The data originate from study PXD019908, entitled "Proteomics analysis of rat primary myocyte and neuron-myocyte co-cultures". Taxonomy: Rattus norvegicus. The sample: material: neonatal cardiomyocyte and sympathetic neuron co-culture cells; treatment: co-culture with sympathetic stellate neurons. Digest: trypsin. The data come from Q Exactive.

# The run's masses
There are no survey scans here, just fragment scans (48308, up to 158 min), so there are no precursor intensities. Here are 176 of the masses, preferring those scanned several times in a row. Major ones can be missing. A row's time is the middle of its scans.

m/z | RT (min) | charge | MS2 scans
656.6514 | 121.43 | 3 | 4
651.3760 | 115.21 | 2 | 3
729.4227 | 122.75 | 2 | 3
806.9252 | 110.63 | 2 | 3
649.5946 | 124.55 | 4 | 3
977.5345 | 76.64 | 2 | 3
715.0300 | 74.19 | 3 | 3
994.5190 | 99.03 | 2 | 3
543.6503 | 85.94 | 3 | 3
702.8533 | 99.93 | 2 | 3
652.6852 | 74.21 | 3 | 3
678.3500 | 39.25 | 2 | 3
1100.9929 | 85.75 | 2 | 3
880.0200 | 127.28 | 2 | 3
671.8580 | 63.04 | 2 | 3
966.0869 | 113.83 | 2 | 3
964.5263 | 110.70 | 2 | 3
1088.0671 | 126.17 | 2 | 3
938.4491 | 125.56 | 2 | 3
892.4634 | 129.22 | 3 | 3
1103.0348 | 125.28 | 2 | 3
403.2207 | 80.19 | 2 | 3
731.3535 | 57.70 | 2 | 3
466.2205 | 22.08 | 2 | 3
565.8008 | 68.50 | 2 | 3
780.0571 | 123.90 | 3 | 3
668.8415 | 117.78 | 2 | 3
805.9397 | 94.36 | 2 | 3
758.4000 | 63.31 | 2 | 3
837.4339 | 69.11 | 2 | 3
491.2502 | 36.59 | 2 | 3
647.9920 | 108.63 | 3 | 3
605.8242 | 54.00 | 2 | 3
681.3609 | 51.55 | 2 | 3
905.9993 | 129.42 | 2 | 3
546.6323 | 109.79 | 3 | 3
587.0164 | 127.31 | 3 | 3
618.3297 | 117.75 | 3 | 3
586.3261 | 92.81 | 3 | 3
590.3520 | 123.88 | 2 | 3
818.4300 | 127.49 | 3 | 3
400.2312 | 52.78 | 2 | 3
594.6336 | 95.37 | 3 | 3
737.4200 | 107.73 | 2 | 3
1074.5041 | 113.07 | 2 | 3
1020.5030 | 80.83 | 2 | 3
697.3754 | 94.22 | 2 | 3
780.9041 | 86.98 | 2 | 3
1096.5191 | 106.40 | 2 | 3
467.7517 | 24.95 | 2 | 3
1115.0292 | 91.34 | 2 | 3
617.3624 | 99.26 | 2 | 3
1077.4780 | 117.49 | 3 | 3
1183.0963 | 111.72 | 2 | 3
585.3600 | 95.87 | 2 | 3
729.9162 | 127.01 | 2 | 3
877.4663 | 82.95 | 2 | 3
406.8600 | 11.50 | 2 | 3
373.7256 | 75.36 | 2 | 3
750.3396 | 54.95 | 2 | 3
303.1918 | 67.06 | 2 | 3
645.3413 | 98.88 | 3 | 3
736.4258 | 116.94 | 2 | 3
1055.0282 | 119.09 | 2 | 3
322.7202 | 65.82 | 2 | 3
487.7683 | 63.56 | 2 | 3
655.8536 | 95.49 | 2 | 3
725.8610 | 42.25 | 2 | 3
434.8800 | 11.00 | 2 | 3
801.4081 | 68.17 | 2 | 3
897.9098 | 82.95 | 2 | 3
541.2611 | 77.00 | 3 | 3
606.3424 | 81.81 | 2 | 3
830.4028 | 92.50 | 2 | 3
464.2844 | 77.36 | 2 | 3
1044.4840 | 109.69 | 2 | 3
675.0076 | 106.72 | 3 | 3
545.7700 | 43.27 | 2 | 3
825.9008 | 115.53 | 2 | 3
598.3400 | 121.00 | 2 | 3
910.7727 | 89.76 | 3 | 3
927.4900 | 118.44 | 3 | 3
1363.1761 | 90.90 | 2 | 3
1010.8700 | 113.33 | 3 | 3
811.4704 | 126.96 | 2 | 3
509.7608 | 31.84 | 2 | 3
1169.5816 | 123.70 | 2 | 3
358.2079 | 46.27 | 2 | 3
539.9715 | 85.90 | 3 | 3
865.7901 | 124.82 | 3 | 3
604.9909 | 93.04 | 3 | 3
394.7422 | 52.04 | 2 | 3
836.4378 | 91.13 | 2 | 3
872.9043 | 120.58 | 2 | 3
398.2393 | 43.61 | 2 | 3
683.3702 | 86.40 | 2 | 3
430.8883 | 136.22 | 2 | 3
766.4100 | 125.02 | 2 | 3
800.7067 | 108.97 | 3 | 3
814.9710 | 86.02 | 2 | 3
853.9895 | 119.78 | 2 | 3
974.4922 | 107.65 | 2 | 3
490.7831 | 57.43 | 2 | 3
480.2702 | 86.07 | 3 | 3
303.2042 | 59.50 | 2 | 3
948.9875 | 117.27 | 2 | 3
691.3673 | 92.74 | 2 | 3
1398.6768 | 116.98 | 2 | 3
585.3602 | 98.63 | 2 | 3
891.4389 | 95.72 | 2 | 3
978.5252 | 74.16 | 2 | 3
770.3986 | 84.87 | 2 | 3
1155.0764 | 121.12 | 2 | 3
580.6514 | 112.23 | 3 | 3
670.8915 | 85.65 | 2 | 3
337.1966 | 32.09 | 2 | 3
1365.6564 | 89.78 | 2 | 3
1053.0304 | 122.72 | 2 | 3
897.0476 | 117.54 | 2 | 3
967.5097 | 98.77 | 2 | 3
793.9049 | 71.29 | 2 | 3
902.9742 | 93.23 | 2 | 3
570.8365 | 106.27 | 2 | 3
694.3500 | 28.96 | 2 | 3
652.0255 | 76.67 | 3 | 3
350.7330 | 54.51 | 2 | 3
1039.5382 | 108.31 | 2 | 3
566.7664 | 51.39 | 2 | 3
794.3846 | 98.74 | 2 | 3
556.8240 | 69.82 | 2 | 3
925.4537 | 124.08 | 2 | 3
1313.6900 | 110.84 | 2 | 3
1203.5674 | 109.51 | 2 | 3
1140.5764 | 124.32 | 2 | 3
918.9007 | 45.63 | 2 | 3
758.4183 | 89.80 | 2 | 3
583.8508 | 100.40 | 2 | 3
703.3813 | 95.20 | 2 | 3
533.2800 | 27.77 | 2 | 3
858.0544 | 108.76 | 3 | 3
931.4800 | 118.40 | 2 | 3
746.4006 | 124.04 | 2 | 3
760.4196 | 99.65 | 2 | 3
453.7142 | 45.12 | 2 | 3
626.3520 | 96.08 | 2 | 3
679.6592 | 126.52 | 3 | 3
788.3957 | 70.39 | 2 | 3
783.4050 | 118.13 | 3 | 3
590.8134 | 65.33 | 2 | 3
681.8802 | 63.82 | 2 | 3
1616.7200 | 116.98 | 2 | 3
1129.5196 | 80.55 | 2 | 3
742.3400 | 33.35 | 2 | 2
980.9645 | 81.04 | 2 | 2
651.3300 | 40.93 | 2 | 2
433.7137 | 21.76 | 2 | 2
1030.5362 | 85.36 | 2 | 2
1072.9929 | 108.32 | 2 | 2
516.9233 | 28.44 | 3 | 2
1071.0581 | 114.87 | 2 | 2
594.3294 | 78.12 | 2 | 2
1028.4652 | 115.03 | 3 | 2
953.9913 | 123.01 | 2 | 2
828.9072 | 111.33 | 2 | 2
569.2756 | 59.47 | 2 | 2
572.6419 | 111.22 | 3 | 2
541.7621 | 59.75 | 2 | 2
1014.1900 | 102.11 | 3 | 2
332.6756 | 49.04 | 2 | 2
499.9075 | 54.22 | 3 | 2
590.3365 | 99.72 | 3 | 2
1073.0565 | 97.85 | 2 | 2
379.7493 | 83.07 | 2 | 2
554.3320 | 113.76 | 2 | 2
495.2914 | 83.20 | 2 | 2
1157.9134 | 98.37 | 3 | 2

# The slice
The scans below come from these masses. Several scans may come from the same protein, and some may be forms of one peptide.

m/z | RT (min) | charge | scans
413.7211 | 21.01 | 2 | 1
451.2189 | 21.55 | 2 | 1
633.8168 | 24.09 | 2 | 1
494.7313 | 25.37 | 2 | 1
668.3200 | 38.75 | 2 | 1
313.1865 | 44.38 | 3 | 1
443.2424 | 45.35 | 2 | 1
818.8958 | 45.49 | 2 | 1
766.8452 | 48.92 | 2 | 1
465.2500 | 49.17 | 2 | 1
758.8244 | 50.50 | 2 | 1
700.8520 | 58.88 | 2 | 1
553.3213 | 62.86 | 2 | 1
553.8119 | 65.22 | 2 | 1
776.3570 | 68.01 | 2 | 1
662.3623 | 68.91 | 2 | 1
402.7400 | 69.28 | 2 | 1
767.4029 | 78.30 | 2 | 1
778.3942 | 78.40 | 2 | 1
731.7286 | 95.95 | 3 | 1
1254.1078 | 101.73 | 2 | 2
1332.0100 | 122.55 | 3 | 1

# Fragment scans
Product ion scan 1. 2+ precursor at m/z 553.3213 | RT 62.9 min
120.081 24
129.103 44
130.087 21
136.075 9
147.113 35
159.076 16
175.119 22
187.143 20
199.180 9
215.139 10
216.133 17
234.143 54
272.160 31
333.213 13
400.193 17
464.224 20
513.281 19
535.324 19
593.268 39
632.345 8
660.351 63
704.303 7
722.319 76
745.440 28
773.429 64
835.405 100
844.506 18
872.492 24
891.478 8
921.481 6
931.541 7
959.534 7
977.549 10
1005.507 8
Ions assigned:
| m/z | ion |
|---|---|
| 120.081 | imm. F |
| 129.103 | y1-H2O |
| 130.087 | y1-NH3 |
| 147.113 | y1 |
| 215.139 | y4-NH3^2+ |
| 216.133 | y2-H2O |
| 234.143 | y2 |
| 333.213 | y3 |
| 400.193 | b3 |
| 513.281 | b4 |
| 660.351 | b5 |
| 745.440 | a6 |
| 773.429 | b6 |
| 844.506 | a7 |
| 872.492 | b7 |
| 931.541 | y8-H2O |
| 959.534 | b8 |
Likeliest peptide: RQDLFIVSK - high, 99%

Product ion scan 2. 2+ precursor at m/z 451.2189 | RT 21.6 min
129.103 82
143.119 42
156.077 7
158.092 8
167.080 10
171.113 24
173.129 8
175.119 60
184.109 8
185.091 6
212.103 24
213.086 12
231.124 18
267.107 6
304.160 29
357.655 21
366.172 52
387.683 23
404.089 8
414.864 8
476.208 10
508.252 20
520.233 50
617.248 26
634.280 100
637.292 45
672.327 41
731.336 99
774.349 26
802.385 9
Ions assigned:
| m/z | ion |
|---|---|
| 143.119 | a2 |
| 158.092 | y1-NH3 |
| 171.113 | b2 |
| 175.119 | y1 |
| 184.109 | PN-CO internal |
| 212.103 | PN internal |
| 304.160 | y2 |
| 357.655 | y6-NH3^2+ |
| 366.172 | y6^2+ |
| 520.233 | y4 |
| 617.248 | y5-NH3 |
| 634.280 | y5 |
| 731.336 | y6 |
Likeliest peptide: VAPNSEER - fairly high, 90%

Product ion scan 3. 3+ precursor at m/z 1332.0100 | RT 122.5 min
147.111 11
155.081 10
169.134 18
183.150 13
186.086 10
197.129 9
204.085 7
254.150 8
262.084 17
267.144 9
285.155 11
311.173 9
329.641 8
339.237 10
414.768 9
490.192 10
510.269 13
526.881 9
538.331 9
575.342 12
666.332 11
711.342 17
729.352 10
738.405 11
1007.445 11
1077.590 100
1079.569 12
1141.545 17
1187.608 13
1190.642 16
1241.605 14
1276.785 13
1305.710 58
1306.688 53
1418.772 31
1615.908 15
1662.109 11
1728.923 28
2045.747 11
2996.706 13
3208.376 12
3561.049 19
Ions assigned: none
Likeliest peptide: none found

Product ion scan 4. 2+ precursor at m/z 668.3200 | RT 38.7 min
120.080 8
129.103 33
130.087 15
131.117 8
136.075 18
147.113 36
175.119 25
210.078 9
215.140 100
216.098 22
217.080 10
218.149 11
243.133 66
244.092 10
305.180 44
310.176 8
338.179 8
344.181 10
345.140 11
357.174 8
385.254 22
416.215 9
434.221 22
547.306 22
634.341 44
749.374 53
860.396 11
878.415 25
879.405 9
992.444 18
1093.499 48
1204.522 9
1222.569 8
Ions assigned:
| m/z | ion |
|---|---|
| 129.103 | y1-H2O |
| 130.087 | y1-NH3 |
| 147.113 | y1 |
| 215.140 | a2 |
| 216.098 | TN internal |
| 217.080 | ES internal |
| 218.149 | y2 |
| 243.133 | b2 |
| 244.092 | NE internal |
| 305.180 | y3 |
| 344.181 | b3 |
| 345.140 | ETN internal |
| 416.215 | y4-H2O |
| 434.221 | y4 |
| 547.306 | y5 |
| 634.341 | y6 |
| 749.374 | y7 |
| 860.396 | y8-H2O |
| 878.415 | y8 |
| 992.444 | y9 |
| 1093.499 | y10 |
| 1204.522 | y11-H2O |
Likeliest peptide: IETNEN[+0.9840]SLESAK - high, 99%

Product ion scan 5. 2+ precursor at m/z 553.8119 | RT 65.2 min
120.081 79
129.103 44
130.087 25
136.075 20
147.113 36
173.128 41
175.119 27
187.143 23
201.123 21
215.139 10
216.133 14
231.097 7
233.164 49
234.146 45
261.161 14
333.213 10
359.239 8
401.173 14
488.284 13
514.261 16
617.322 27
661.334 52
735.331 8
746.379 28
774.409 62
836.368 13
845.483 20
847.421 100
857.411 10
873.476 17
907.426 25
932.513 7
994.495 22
Ions assigned:
| m/z | ion |
|---|---|
| 120.081 | imm. F |
| 129.103 | y1-H2O |
| 130.087 | y1-NH3 |
| 147.113 | y1 |
| 215.139 | y4-NH3^2+ |
| 216.133 | y2-H2O |
| 233.164 | LF-CO internal |
| 234.146 | y2 |
| 261.161 | LF internal |
| 333.213 | y3 |
| 401.173 | b3 |
| 514.261 | b4 |
| 661.334 | b5 |
| 774.409 | b6 |
| 845.483 | a7 |
| 873.476 | b7 |
| 932.513 | y8-H2O |
Likeliest peptide: REDLFIVSK - fairly high, 85%

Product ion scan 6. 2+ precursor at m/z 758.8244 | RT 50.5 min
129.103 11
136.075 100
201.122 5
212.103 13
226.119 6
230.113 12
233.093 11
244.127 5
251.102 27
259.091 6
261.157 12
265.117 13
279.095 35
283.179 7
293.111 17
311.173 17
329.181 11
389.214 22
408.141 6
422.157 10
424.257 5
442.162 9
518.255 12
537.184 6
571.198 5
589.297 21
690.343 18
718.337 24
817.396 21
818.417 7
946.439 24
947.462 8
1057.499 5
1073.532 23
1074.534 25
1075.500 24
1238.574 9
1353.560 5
Ions assigned:
| m/z | ion |
|---|---|
| 129.103 | y1-H2O |
| 136.075 | imm. Y |
| 244.127 | y2-NH3 |
| 251.102 | a2 |
| 259.091 | EE internal |
| 261.157 | y2 |
| 265.117 | YE-CO internal |
| 279.095 | b2 |
| 293.111 | YE internal |
| 389.214 | y4 |
| 408.141 | DYE internal |
| 422.157 | YEE internal |
| 442.162 | b3 |
| 518.255 | y5 |
| 537.184 | DYEE internal |
| 571.198 | b4 |
| 589.297 | y6 |
| 718.337 | y7 |
| 817.396 | y8 |
| 946.439 | y9 |
| 1057.499 | y10-H2O |
| 1075.500 | y10 |
| 1238.574 | y11 |
| 1353.560 | y12 |
Likeliest peptide: YDYEEVEAEGANK - high, 99%

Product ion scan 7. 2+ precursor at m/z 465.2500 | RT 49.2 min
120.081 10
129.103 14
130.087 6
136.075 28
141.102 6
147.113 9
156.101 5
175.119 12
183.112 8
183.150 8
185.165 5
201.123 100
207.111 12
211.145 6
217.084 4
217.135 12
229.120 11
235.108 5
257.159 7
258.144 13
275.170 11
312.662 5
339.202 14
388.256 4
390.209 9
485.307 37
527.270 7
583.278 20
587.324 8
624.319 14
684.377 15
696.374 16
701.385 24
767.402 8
Ions assigned:
| m/z | ion |
|---|---|
| 129.103 | y1-H2O |
| 130.087 | y1-NH3 |
| 147.113 | y1 |
| 183.150 | PL-CO internal |
| 201.123 | a2 |
| 211.145 | PL internal |
| 217.084 | SE internal |
| 229.120 | b2 |
| 257.159 | y2-H2O |
| 258.144 | y2-NH3 |
| 275.170 | y2 |
| 339.202 | PLQ internal |
| 388.256 | y3 |
| 485.307 | y4 |
| 701.385 | y6 |
Likeliest peptide: DLSEPLQK - high, 99%

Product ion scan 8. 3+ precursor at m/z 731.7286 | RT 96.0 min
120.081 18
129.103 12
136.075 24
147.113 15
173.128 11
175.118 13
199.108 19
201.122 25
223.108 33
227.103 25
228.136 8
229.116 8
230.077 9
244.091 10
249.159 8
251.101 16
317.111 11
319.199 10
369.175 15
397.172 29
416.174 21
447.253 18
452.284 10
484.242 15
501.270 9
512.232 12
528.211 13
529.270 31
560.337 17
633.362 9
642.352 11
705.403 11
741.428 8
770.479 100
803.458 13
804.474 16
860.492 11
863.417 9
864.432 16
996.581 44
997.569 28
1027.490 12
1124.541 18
Ions assigned:
| m/z | ion |
|---|---|
| 129.103 | y1-H2O |
| 147.113 | y1 |
| 173.128 | a2 |
| 201.122 | b2 |
| 317.111 | SDN internal |
| 319.199 | y3 |
| 447.253 | y4 |
| 501.270 | a5 |
| 512.232 | b5-NH3 |
| 529.270 | b5 |
| 560.337 | y5 |
| 642.352 | b6 |
| 741.428 | b7 |
| 770.479 | y7 |
| 996.581 | y9 |
Likeliest peptide: ISDNVLVDINNPEPLIQTAK - high, 99%

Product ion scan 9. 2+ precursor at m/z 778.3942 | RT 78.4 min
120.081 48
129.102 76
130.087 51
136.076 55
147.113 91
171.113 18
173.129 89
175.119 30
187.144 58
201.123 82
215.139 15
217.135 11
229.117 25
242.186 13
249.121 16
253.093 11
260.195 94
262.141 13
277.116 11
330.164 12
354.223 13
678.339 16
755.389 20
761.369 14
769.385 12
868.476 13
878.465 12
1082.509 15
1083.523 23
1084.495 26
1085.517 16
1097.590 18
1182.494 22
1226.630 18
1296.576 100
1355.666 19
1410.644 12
Ions assigned:
| m/z | ion |
|---|---|
| 129.102 | y1-H2O |
| 130.087 | y1-NH3 |
| 147.113 | y1 |
| 173.129 | a2 |
| 201.123 | b2 |
| 242.186 | y2-H2O |
| 260.195 | y2 |
| 330.164 | b3 |
| 678.339 | y12^2+ |
| 755.389 | y7 |
| 769.385 | parent-H2O^2+ |
| 868.476 | y8 |
| 1097.590 | y10 |
| 1226.630 | y11 |
| 1296.576 | b12 |
| 1355.666 | y12 |
Likeliest peptide: SLEETQLALSSDLK with a sodium ion in place of a proton (+21.982 Da) (unlocalised) - fairly high, 90%

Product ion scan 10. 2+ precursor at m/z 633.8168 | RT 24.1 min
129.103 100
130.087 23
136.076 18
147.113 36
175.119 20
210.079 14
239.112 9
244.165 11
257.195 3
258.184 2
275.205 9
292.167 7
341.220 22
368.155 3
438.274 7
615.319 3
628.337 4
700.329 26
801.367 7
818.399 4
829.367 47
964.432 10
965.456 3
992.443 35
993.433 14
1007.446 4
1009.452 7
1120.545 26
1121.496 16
Ions assigned:
| m/z | ion |
|---|---|
| 129.103 | y1-H2O |
| 130.087 | y1-NH3 |
| 136.076 | imm. Y |
| 147.113 | y1 |
| 258.184 | y2-NH3 |
| 275.205 | y2 |
| 292.167 | YK internal |
| 438.274 | y3 |
| 700.329 | b6 |
| 829.367 | b7 |
| 992.443 | b8 |
| 1120.545 | b9 |
Likeliest peptide: IADREDEYKK - medium, 65%

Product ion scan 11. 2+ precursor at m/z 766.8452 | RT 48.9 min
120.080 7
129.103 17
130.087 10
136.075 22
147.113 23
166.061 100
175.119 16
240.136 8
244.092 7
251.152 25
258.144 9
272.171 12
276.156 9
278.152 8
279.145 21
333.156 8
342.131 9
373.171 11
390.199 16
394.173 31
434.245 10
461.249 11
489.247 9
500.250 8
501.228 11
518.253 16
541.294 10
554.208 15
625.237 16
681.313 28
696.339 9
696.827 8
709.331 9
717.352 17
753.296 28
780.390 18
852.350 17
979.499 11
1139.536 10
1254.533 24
Ions assigned:
| m/z | ion |
|---|---|
| 129.103 | y1-H2O |
| 130.087 | y1-NH3 |
| 136.075 | imm. Y |
| 147.113 | y1 |
| 166.061 | b1 |
| 244.092 | NE internal |
| 251.152 | a2 |
| 258.144 | y2-H2O |
| 276.156 | y2 |
| 279.145 | b2 |
| 373.171 | y3-NH3 |
| 390.199 | y3 |
| 394.173 | b3 |
| 500.250 | y4-H2O |
| 501.228 | y4-NH3 |
| 518.253 | y4 |
| 554.208 | b4 |
| 625.237 | b5 |
| 681.313 | y5 |
| 753.296 | b6 |
| 780.390 | y6 |
| 979.499 | y8 |
| 1139.536 | y9 |
| 1254.533 | y10 |
Likeliest peptide: [+27.9949]-HIDC[+57.0215]AQVYQNEK - fairly high, 90%

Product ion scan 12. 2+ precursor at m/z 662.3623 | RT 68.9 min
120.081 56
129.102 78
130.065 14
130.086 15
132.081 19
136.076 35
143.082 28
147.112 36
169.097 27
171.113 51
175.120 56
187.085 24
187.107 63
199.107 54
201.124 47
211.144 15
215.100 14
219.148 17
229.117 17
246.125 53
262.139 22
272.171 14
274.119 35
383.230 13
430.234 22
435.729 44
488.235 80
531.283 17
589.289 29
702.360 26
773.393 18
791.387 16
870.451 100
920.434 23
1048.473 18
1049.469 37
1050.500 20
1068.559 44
Ions assigned:
| m/z | ion |
|---|---|
| 129.102 | y1-H2O |
| 130.086 | y1-NH3 |
| 143.082 | b2 |
| 147.112 | y1 |
| 262.139 | y2 |
| 383.230 | ALPT internal |
| 435.729 | y8^2+ |
| 488.235 | y4 |
| 589.289 | y5 |
| 702.360 | y6 |
| 773.393 | y7 |
| 870.451 | y8 |
| 1068.559 | y10 |
Likeliest peptide: AALPTPALTPEDK - high, 99%

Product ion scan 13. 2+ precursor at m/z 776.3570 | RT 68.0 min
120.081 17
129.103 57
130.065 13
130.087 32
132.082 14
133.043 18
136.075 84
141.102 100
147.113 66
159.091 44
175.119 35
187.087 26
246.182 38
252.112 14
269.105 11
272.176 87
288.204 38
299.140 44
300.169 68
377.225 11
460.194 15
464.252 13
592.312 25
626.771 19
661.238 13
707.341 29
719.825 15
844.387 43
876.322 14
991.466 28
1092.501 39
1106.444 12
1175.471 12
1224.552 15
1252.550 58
Ions assigned:
| m/z | ion |
|---|---|
| 120.081 | imm. F |
| 129.103 | y1-H2O |
| 130.087 | y1-NH3 |
| 133.043 | imm. C(cam) |
| 147.113 | y1 |
| 159.091 | imm. W |
| 246.182 | y2 |
| 272.176 | a2 |
| 300.169 | b2 |
| 377.225 | y3 |
| 460.194 | b3 |
| 464.252 | y4 |
| 592.312 | y5 |
| 626.771 | y10^2+ |
| 707.341 | y6 |
| 719.825 | y11^2+ |
| 844.387 | y7 |
| 991.466 | y8 |
| 1092.501 | y9 |
| 1175.471 | b9 |
| 1252.550 | y10 |
Likeliest peptide: LWC[+57.0215]TFHDQSMVK - high, 99%

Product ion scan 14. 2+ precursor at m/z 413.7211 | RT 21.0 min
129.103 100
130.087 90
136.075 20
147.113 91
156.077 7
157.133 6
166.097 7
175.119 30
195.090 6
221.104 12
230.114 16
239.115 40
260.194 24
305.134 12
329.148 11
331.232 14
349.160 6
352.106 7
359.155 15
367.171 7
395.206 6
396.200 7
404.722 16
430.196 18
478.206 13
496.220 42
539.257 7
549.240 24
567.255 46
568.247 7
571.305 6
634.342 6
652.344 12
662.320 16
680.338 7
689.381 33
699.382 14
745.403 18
Ions assigned:
| m/z | ion |
|---|---|
| 129.103 | y1-H2O |
| 130.087 | y1-NH3 |
| 147.113 | y1 |
| 221.104 | b2-H2O |
| 230.114 | TQ internal |
| 239.115 | b2 |
| 260.194 | y2 |
| 329.148 | QEA internal |
| 331.232 | y3 |
| 349.160 | b3-H2O |
| 359.155 | TQE internal |
| 367.171 | b3 |
| 404.722 | parent-H2O^2+ |
| 430.196 | TQEA internal |
| 478.206 | b4-H2O |
| 496.220 | b4 |
| 539.257 | a5 |
| 549.240 | b5-H2O |
| 567.255 | b5 |
| 571.305 | y5-NH3 |
| 652.344 | a6 |
| 662.320 | b6-H2O |
| 680.338 | b6 |
| 689.381 | y6 |
Likeliest peptide: HTQEALK - fairly high, 90%

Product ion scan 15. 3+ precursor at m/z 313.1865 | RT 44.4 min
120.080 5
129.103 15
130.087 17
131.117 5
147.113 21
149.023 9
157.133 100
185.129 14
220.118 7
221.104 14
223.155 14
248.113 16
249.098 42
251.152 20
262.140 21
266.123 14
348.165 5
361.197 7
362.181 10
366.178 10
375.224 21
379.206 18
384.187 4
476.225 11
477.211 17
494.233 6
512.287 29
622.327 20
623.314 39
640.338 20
Ions assigned:
| m/z | ion |
|---|---|
| 129.103 | y1-H2O |
| 130.087 | y1-NH3 |
| 147.113 | y1 |
| 157.133 | a2 |
| 185.129 | b2 |
| 223.155 | HL-CO internal |
| 251.152 | HL internal |
| 262.140 | y2 |
| 266.123 | QH internal |
| 366.178 | HLD internal |
| 375.224 | y3 |
| 512.287 | y4 |
| 622.327 | y5-H2O |
| 623.314 | y5-NH3 |
| 640.338 | y5 |
Likeliest peptide: IAIQHLDK - high, 99%

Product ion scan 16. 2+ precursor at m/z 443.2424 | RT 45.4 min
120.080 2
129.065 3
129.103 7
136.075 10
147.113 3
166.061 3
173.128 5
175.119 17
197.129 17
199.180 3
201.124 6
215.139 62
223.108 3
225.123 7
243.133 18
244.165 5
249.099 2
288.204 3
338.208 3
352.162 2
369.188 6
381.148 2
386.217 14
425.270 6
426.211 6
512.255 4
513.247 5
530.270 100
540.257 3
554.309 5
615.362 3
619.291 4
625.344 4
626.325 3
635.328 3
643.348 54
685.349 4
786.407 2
Ions assigned:
| m/z | ion |
|---|---|
| 173.128 | LS-CO internal |
| 175.119 | y1 |
| 201.124 | LS internal |
| 215.139 | a2 |
| 225.123 | b2-H2O |
| 243.133 | b2 |
| 338.208 | b3-H2O |
| 369.188 | y3-NH3 |
| 386.217 | y3 |
| 426.211 | y4-NH3 |
| 512.255 | y5-H2O |
| 513.247 | y5-NH3 |
| 530.270 | y5 |
| 625.344 | y6-H2O |
| 626.325 | y6-NH3 |
| 643.348 | y6 |
Likeliest peptide: ELLSGPNR - medium, 70%

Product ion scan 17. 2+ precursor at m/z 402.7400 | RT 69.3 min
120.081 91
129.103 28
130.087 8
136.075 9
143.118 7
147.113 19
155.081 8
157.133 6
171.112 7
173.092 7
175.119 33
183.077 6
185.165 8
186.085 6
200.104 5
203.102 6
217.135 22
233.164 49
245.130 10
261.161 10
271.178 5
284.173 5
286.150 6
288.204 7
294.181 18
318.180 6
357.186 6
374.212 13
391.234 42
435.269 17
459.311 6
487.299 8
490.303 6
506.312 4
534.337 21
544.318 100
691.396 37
Ions assigned:
| m/z | ion |
|---|---|
| 120.081 | imm. F |
| 143.118 | GL-CO internal |
| 171.112 | GL internal |
| 175.119 | y1 |
| 200.104 | AQ internal |
| 233.164 | a2 |
| 261.161 | b2 |
| 286.150 | y2-NH3 |
| 318.180 | b3 |
| 357.186 | y3-NH3 |
| 374.212 | y3 |
| 487.299 | y4 |
| 544.318 | y5 |
| 691.396 | y6 |
Likeliest peptide: LFGLAQR - high, 99%

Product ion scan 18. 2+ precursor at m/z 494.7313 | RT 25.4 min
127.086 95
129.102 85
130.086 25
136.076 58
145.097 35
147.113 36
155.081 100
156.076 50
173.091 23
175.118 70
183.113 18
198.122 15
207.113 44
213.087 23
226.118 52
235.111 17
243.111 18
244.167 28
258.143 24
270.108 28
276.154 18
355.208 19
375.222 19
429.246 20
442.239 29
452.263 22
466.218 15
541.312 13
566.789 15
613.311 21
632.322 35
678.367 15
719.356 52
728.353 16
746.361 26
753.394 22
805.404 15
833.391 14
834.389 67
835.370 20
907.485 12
Ions assigned:
| m/z | ion |
|---|---|
| 127.086 | a2 |
| 129.102 | y1-H2O |
| 130.086 | y1-NH3 |
| 147.113 | y1 |
| 155.081 | b2 |
| 258.143 | y2-H2O |
| 270.108 | b3 |
| 276.154 | y2 |
| 375.222 | y3 |
| 466.218 | y9^2+ |
| 632.322 | y6 |
| 719.356 | y7 |
| 834.389 | y8 |
Likeliest peptide: GPDSGAEVEK - high, 99%

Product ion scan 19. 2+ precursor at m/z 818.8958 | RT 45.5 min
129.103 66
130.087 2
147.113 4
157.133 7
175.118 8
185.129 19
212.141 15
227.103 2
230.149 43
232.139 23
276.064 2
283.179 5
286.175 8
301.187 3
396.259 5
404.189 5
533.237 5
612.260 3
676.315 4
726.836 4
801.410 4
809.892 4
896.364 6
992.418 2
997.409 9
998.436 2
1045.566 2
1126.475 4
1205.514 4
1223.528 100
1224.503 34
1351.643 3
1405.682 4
Ions assigned:
| m/z | ion |
|---|---|
| 157.133 | a2 |
| 175.118 | y1 |
| 185.129 | b2 |
| 212.141 | TK-H2O internal |
| 227.103 | PE internal |
| 230.149 | TK internal |
| 232.139 | y2 |
| 283.179 | ATK-H2O internal |
| 286.175 | b3 |
| 301.187 | ATK internal |
| 396.259 | b4-H2O |
| 404.189 | y4 |
| 533.237 | y5 |
| 612.260 | y11^2+ |
| 676.315 | y12^2+ |
| 726.836 | y13^2+ |
| 809.892 | parent-H2O^2+ |
| 896.364 | y8 |
| 997.409 | y9 |
| 1126.475 | y10 |
| 1205.514 | y11-H2O |
| 1223.528 | y11 |
Likeliest peptide: LATKPETSFEEGDGR - high, 99%

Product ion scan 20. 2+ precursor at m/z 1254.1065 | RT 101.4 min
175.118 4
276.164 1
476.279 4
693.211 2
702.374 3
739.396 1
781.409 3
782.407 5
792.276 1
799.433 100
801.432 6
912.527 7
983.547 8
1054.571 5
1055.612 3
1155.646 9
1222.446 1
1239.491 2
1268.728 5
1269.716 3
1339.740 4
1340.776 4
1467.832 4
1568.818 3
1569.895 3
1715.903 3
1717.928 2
Ions assigned:
| m/z | ion |
|---|---|
| 175.118 | y1 |
| 276.164 | y2 |
| 476.279 | y4 |
| 702.374 | y6 |
| 781.409 | y7-H2O |
| 782.407 | y7-NH3 |
| 792.276 | b7 |
| 799.433 | y7 |
| 912.527 | y8 |
| 983.547 | y9 |
| 1054.571 | y10 |
| 1155.646 | y11 |
| 1222.446 | b11-NH3 |
| 1239.491 | b11 |
| 1268.728 | y12 |
| 1339.740 | y13 |
| 1467.832 | y14 |
| 1715.903 | y16 |
Likeliest peptide: VSC[+57.0215]SDNEFTQALTAAIPPESLTR - high, 99%

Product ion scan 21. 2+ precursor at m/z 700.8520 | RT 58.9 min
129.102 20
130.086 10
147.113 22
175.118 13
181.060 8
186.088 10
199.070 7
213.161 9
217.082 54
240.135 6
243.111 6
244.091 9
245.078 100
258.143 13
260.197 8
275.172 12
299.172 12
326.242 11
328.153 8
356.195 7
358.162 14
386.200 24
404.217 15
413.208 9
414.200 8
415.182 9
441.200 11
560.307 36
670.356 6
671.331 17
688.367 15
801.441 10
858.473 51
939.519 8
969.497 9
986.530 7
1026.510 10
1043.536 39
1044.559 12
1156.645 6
Ions assigned:
| m/z | ion |
|---|---|
| 129.102 | y1-H2O |
| 130.086 | y1-NH3 |
| 147.113 | y1 |
| 186.088 | GQ internal |
| 217.082 | a2 |
| 243.111 | GQG internal |
| 245.078 | b2 |
| 258.143 | y2-NH3 |
| 275.172 | y2 |
| 299.172 | LGQ internal |
| 356.195 | LGQG internal |
| 358.162 | b3 |
| 386.200 | y3-H2O |
| 404.217 | y3 |
| 414.200 | QGVE internal |
| 415.182 | b4 |
| 560.307 | y5 |
| 670.356 | y6-H2O |
| 671.331 | y6-NH3 |
| 688.367 | y6 |
| 801.441 | y7 |
| 858.473 | y8 |
| 969.497 | y9-NH3 |
| 986.530 | y9 |
| 1026.510 | y10-NH3 |
| 1156.645 | y11 |
Likeliest peptide: DELGQGLQGVEQK - high, 99%

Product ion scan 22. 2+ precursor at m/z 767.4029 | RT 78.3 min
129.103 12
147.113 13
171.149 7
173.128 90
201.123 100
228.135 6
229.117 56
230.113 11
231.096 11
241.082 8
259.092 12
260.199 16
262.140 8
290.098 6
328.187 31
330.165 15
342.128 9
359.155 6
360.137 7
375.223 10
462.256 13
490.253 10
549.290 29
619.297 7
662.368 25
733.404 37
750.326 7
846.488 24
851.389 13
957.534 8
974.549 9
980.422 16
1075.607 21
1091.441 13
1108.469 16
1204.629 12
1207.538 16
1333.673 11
Compared with scan 9, this peptide measures about 21.98 Da lighter. Shared peaks include scan 9's b2, b3, y1 and y2. Shifted by that mass: that scan's y7 to 733.404, y8 to 846.488, y10 to 1075.607, y11 to 1204.629, y12 to 1333.673.
Ions assigned:
| m/z | ion |
|---|---|
| 129.103 | y1-H2O |
| 147.113 | y1 |
| 173.128 | a2 |
| 201.123 | b2 |
| 229.117 | DL internal |
| 230.113 | TQ internal |
| 231.096 | ET internal |
| 241.082 | EE-H2O internal |
| 259.092 | EE internal |
| 260.199 | y2 |
| 290.098 | SSD internal |
| 330.165 | b3 |
| 342.128 | EET-H2O internal |
| 359.155 | ETQ internal |
| 360.137 | EET internal |
| 375.223 | y3 |
| 462.256 | y4 |
| 549.290 | y5 |
| 662.368 | y6 |
| 733.404 | y7 |
| 846.488 | y8 |
| 957.534 | y9-NH3 |
| 974.549 | y9 |
| 1075.607 | y10 |
| 1204.629 | y11 |
| 1333.673 | y12 |
Likeliest peptide: SLEETQLALSSDLK - high, 99%

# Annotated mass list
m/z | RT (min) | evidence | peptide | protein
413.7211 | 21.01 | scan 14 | HTQEALK | Map1a
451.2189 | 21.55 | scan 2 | VAPNSEER | Acot9
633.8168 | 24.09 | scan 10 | IADREDEYKK (uncertain) | Sf3b1, if the peptide is right
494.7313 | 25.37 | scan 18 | GPDSGAEVEK | Map1a
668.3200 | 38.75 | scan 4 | IETNEN[+0.9840]SLESAK | Ckap4
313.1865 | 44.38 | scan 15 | IAIQHLDK | Cct5
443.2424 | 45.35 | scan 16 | ELLSGPNR (uncertain) | Pgm1, if the peptide is right
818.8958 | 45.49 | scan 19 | LATKPETSFEEGDGR | Ppfibp1
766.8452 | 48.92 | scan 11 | [+27.9949]-HIDC[+57.0215]AQVYQNEK | Akr1b1
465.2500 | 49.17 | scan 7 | DLSEPLQK | Bcl2l13
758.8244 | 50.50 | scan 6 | YDYEEVEAEGANK | Pgm1
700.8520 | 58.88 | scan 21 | DELGQGLQGVEQK | Ckap4
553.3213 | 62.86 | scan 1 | RQDLFIVSK | Akr1b1
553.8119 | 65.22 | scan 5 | REDLFIVSK | -
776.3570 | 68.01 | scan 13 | LWC[+57.0215]TFHDQSMVK | Akr1b1
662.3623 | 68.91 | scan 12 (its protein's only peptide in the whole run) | AALPTPALTPEDK | Ptpn23 (rests on one peptide)
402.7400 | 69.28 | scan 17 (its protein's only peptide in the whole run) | LFGLAQR | Zgrf1 (rests on one peptide)
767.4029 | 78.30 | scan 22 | SLEETQLALSSDLK | Ckap4
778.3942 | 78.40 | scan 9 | SLEETQLALSSDLK + a sodium ion in place of a proton (+21.982 Da) (site open) | Ckap4
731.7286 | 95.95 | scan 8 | ISDNVLVDINNPEPLIQTAK | Cct5
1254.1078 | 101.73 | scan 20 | VSC[+57.0215]SDNEFTQALTAAIPPESLTR | Immt
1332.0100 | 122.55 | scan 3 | unknown | -

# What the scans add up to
- Scans 1, 11 and 13: 3 peptides of Aldo-keto reductase family 1 member B1 (Akr1b1, P07943). These scans cover residues 42-53 and 70-90 of its 316 residues.
- Scans 4, 9, 21 and 22: 3 peptides of Cytoskeleton-associated protein 4 (Ckap4, D3ZH41). These scans cover residues 128-140, 450-463 and 540-551 of its 575 residues.
- Scans 8 and 15: 2 peptides of T-complex protein 1 subunit epsilon (Cct5, Q68FQ0). These scans cover residues 143-170 of its 541 residues.
- Scans 14 and 18: 2 peptides of Microtubule-associated protein 1A (Map1a, P34926). These scans cover residues 608-617 and 682-688 of its 2774 residues.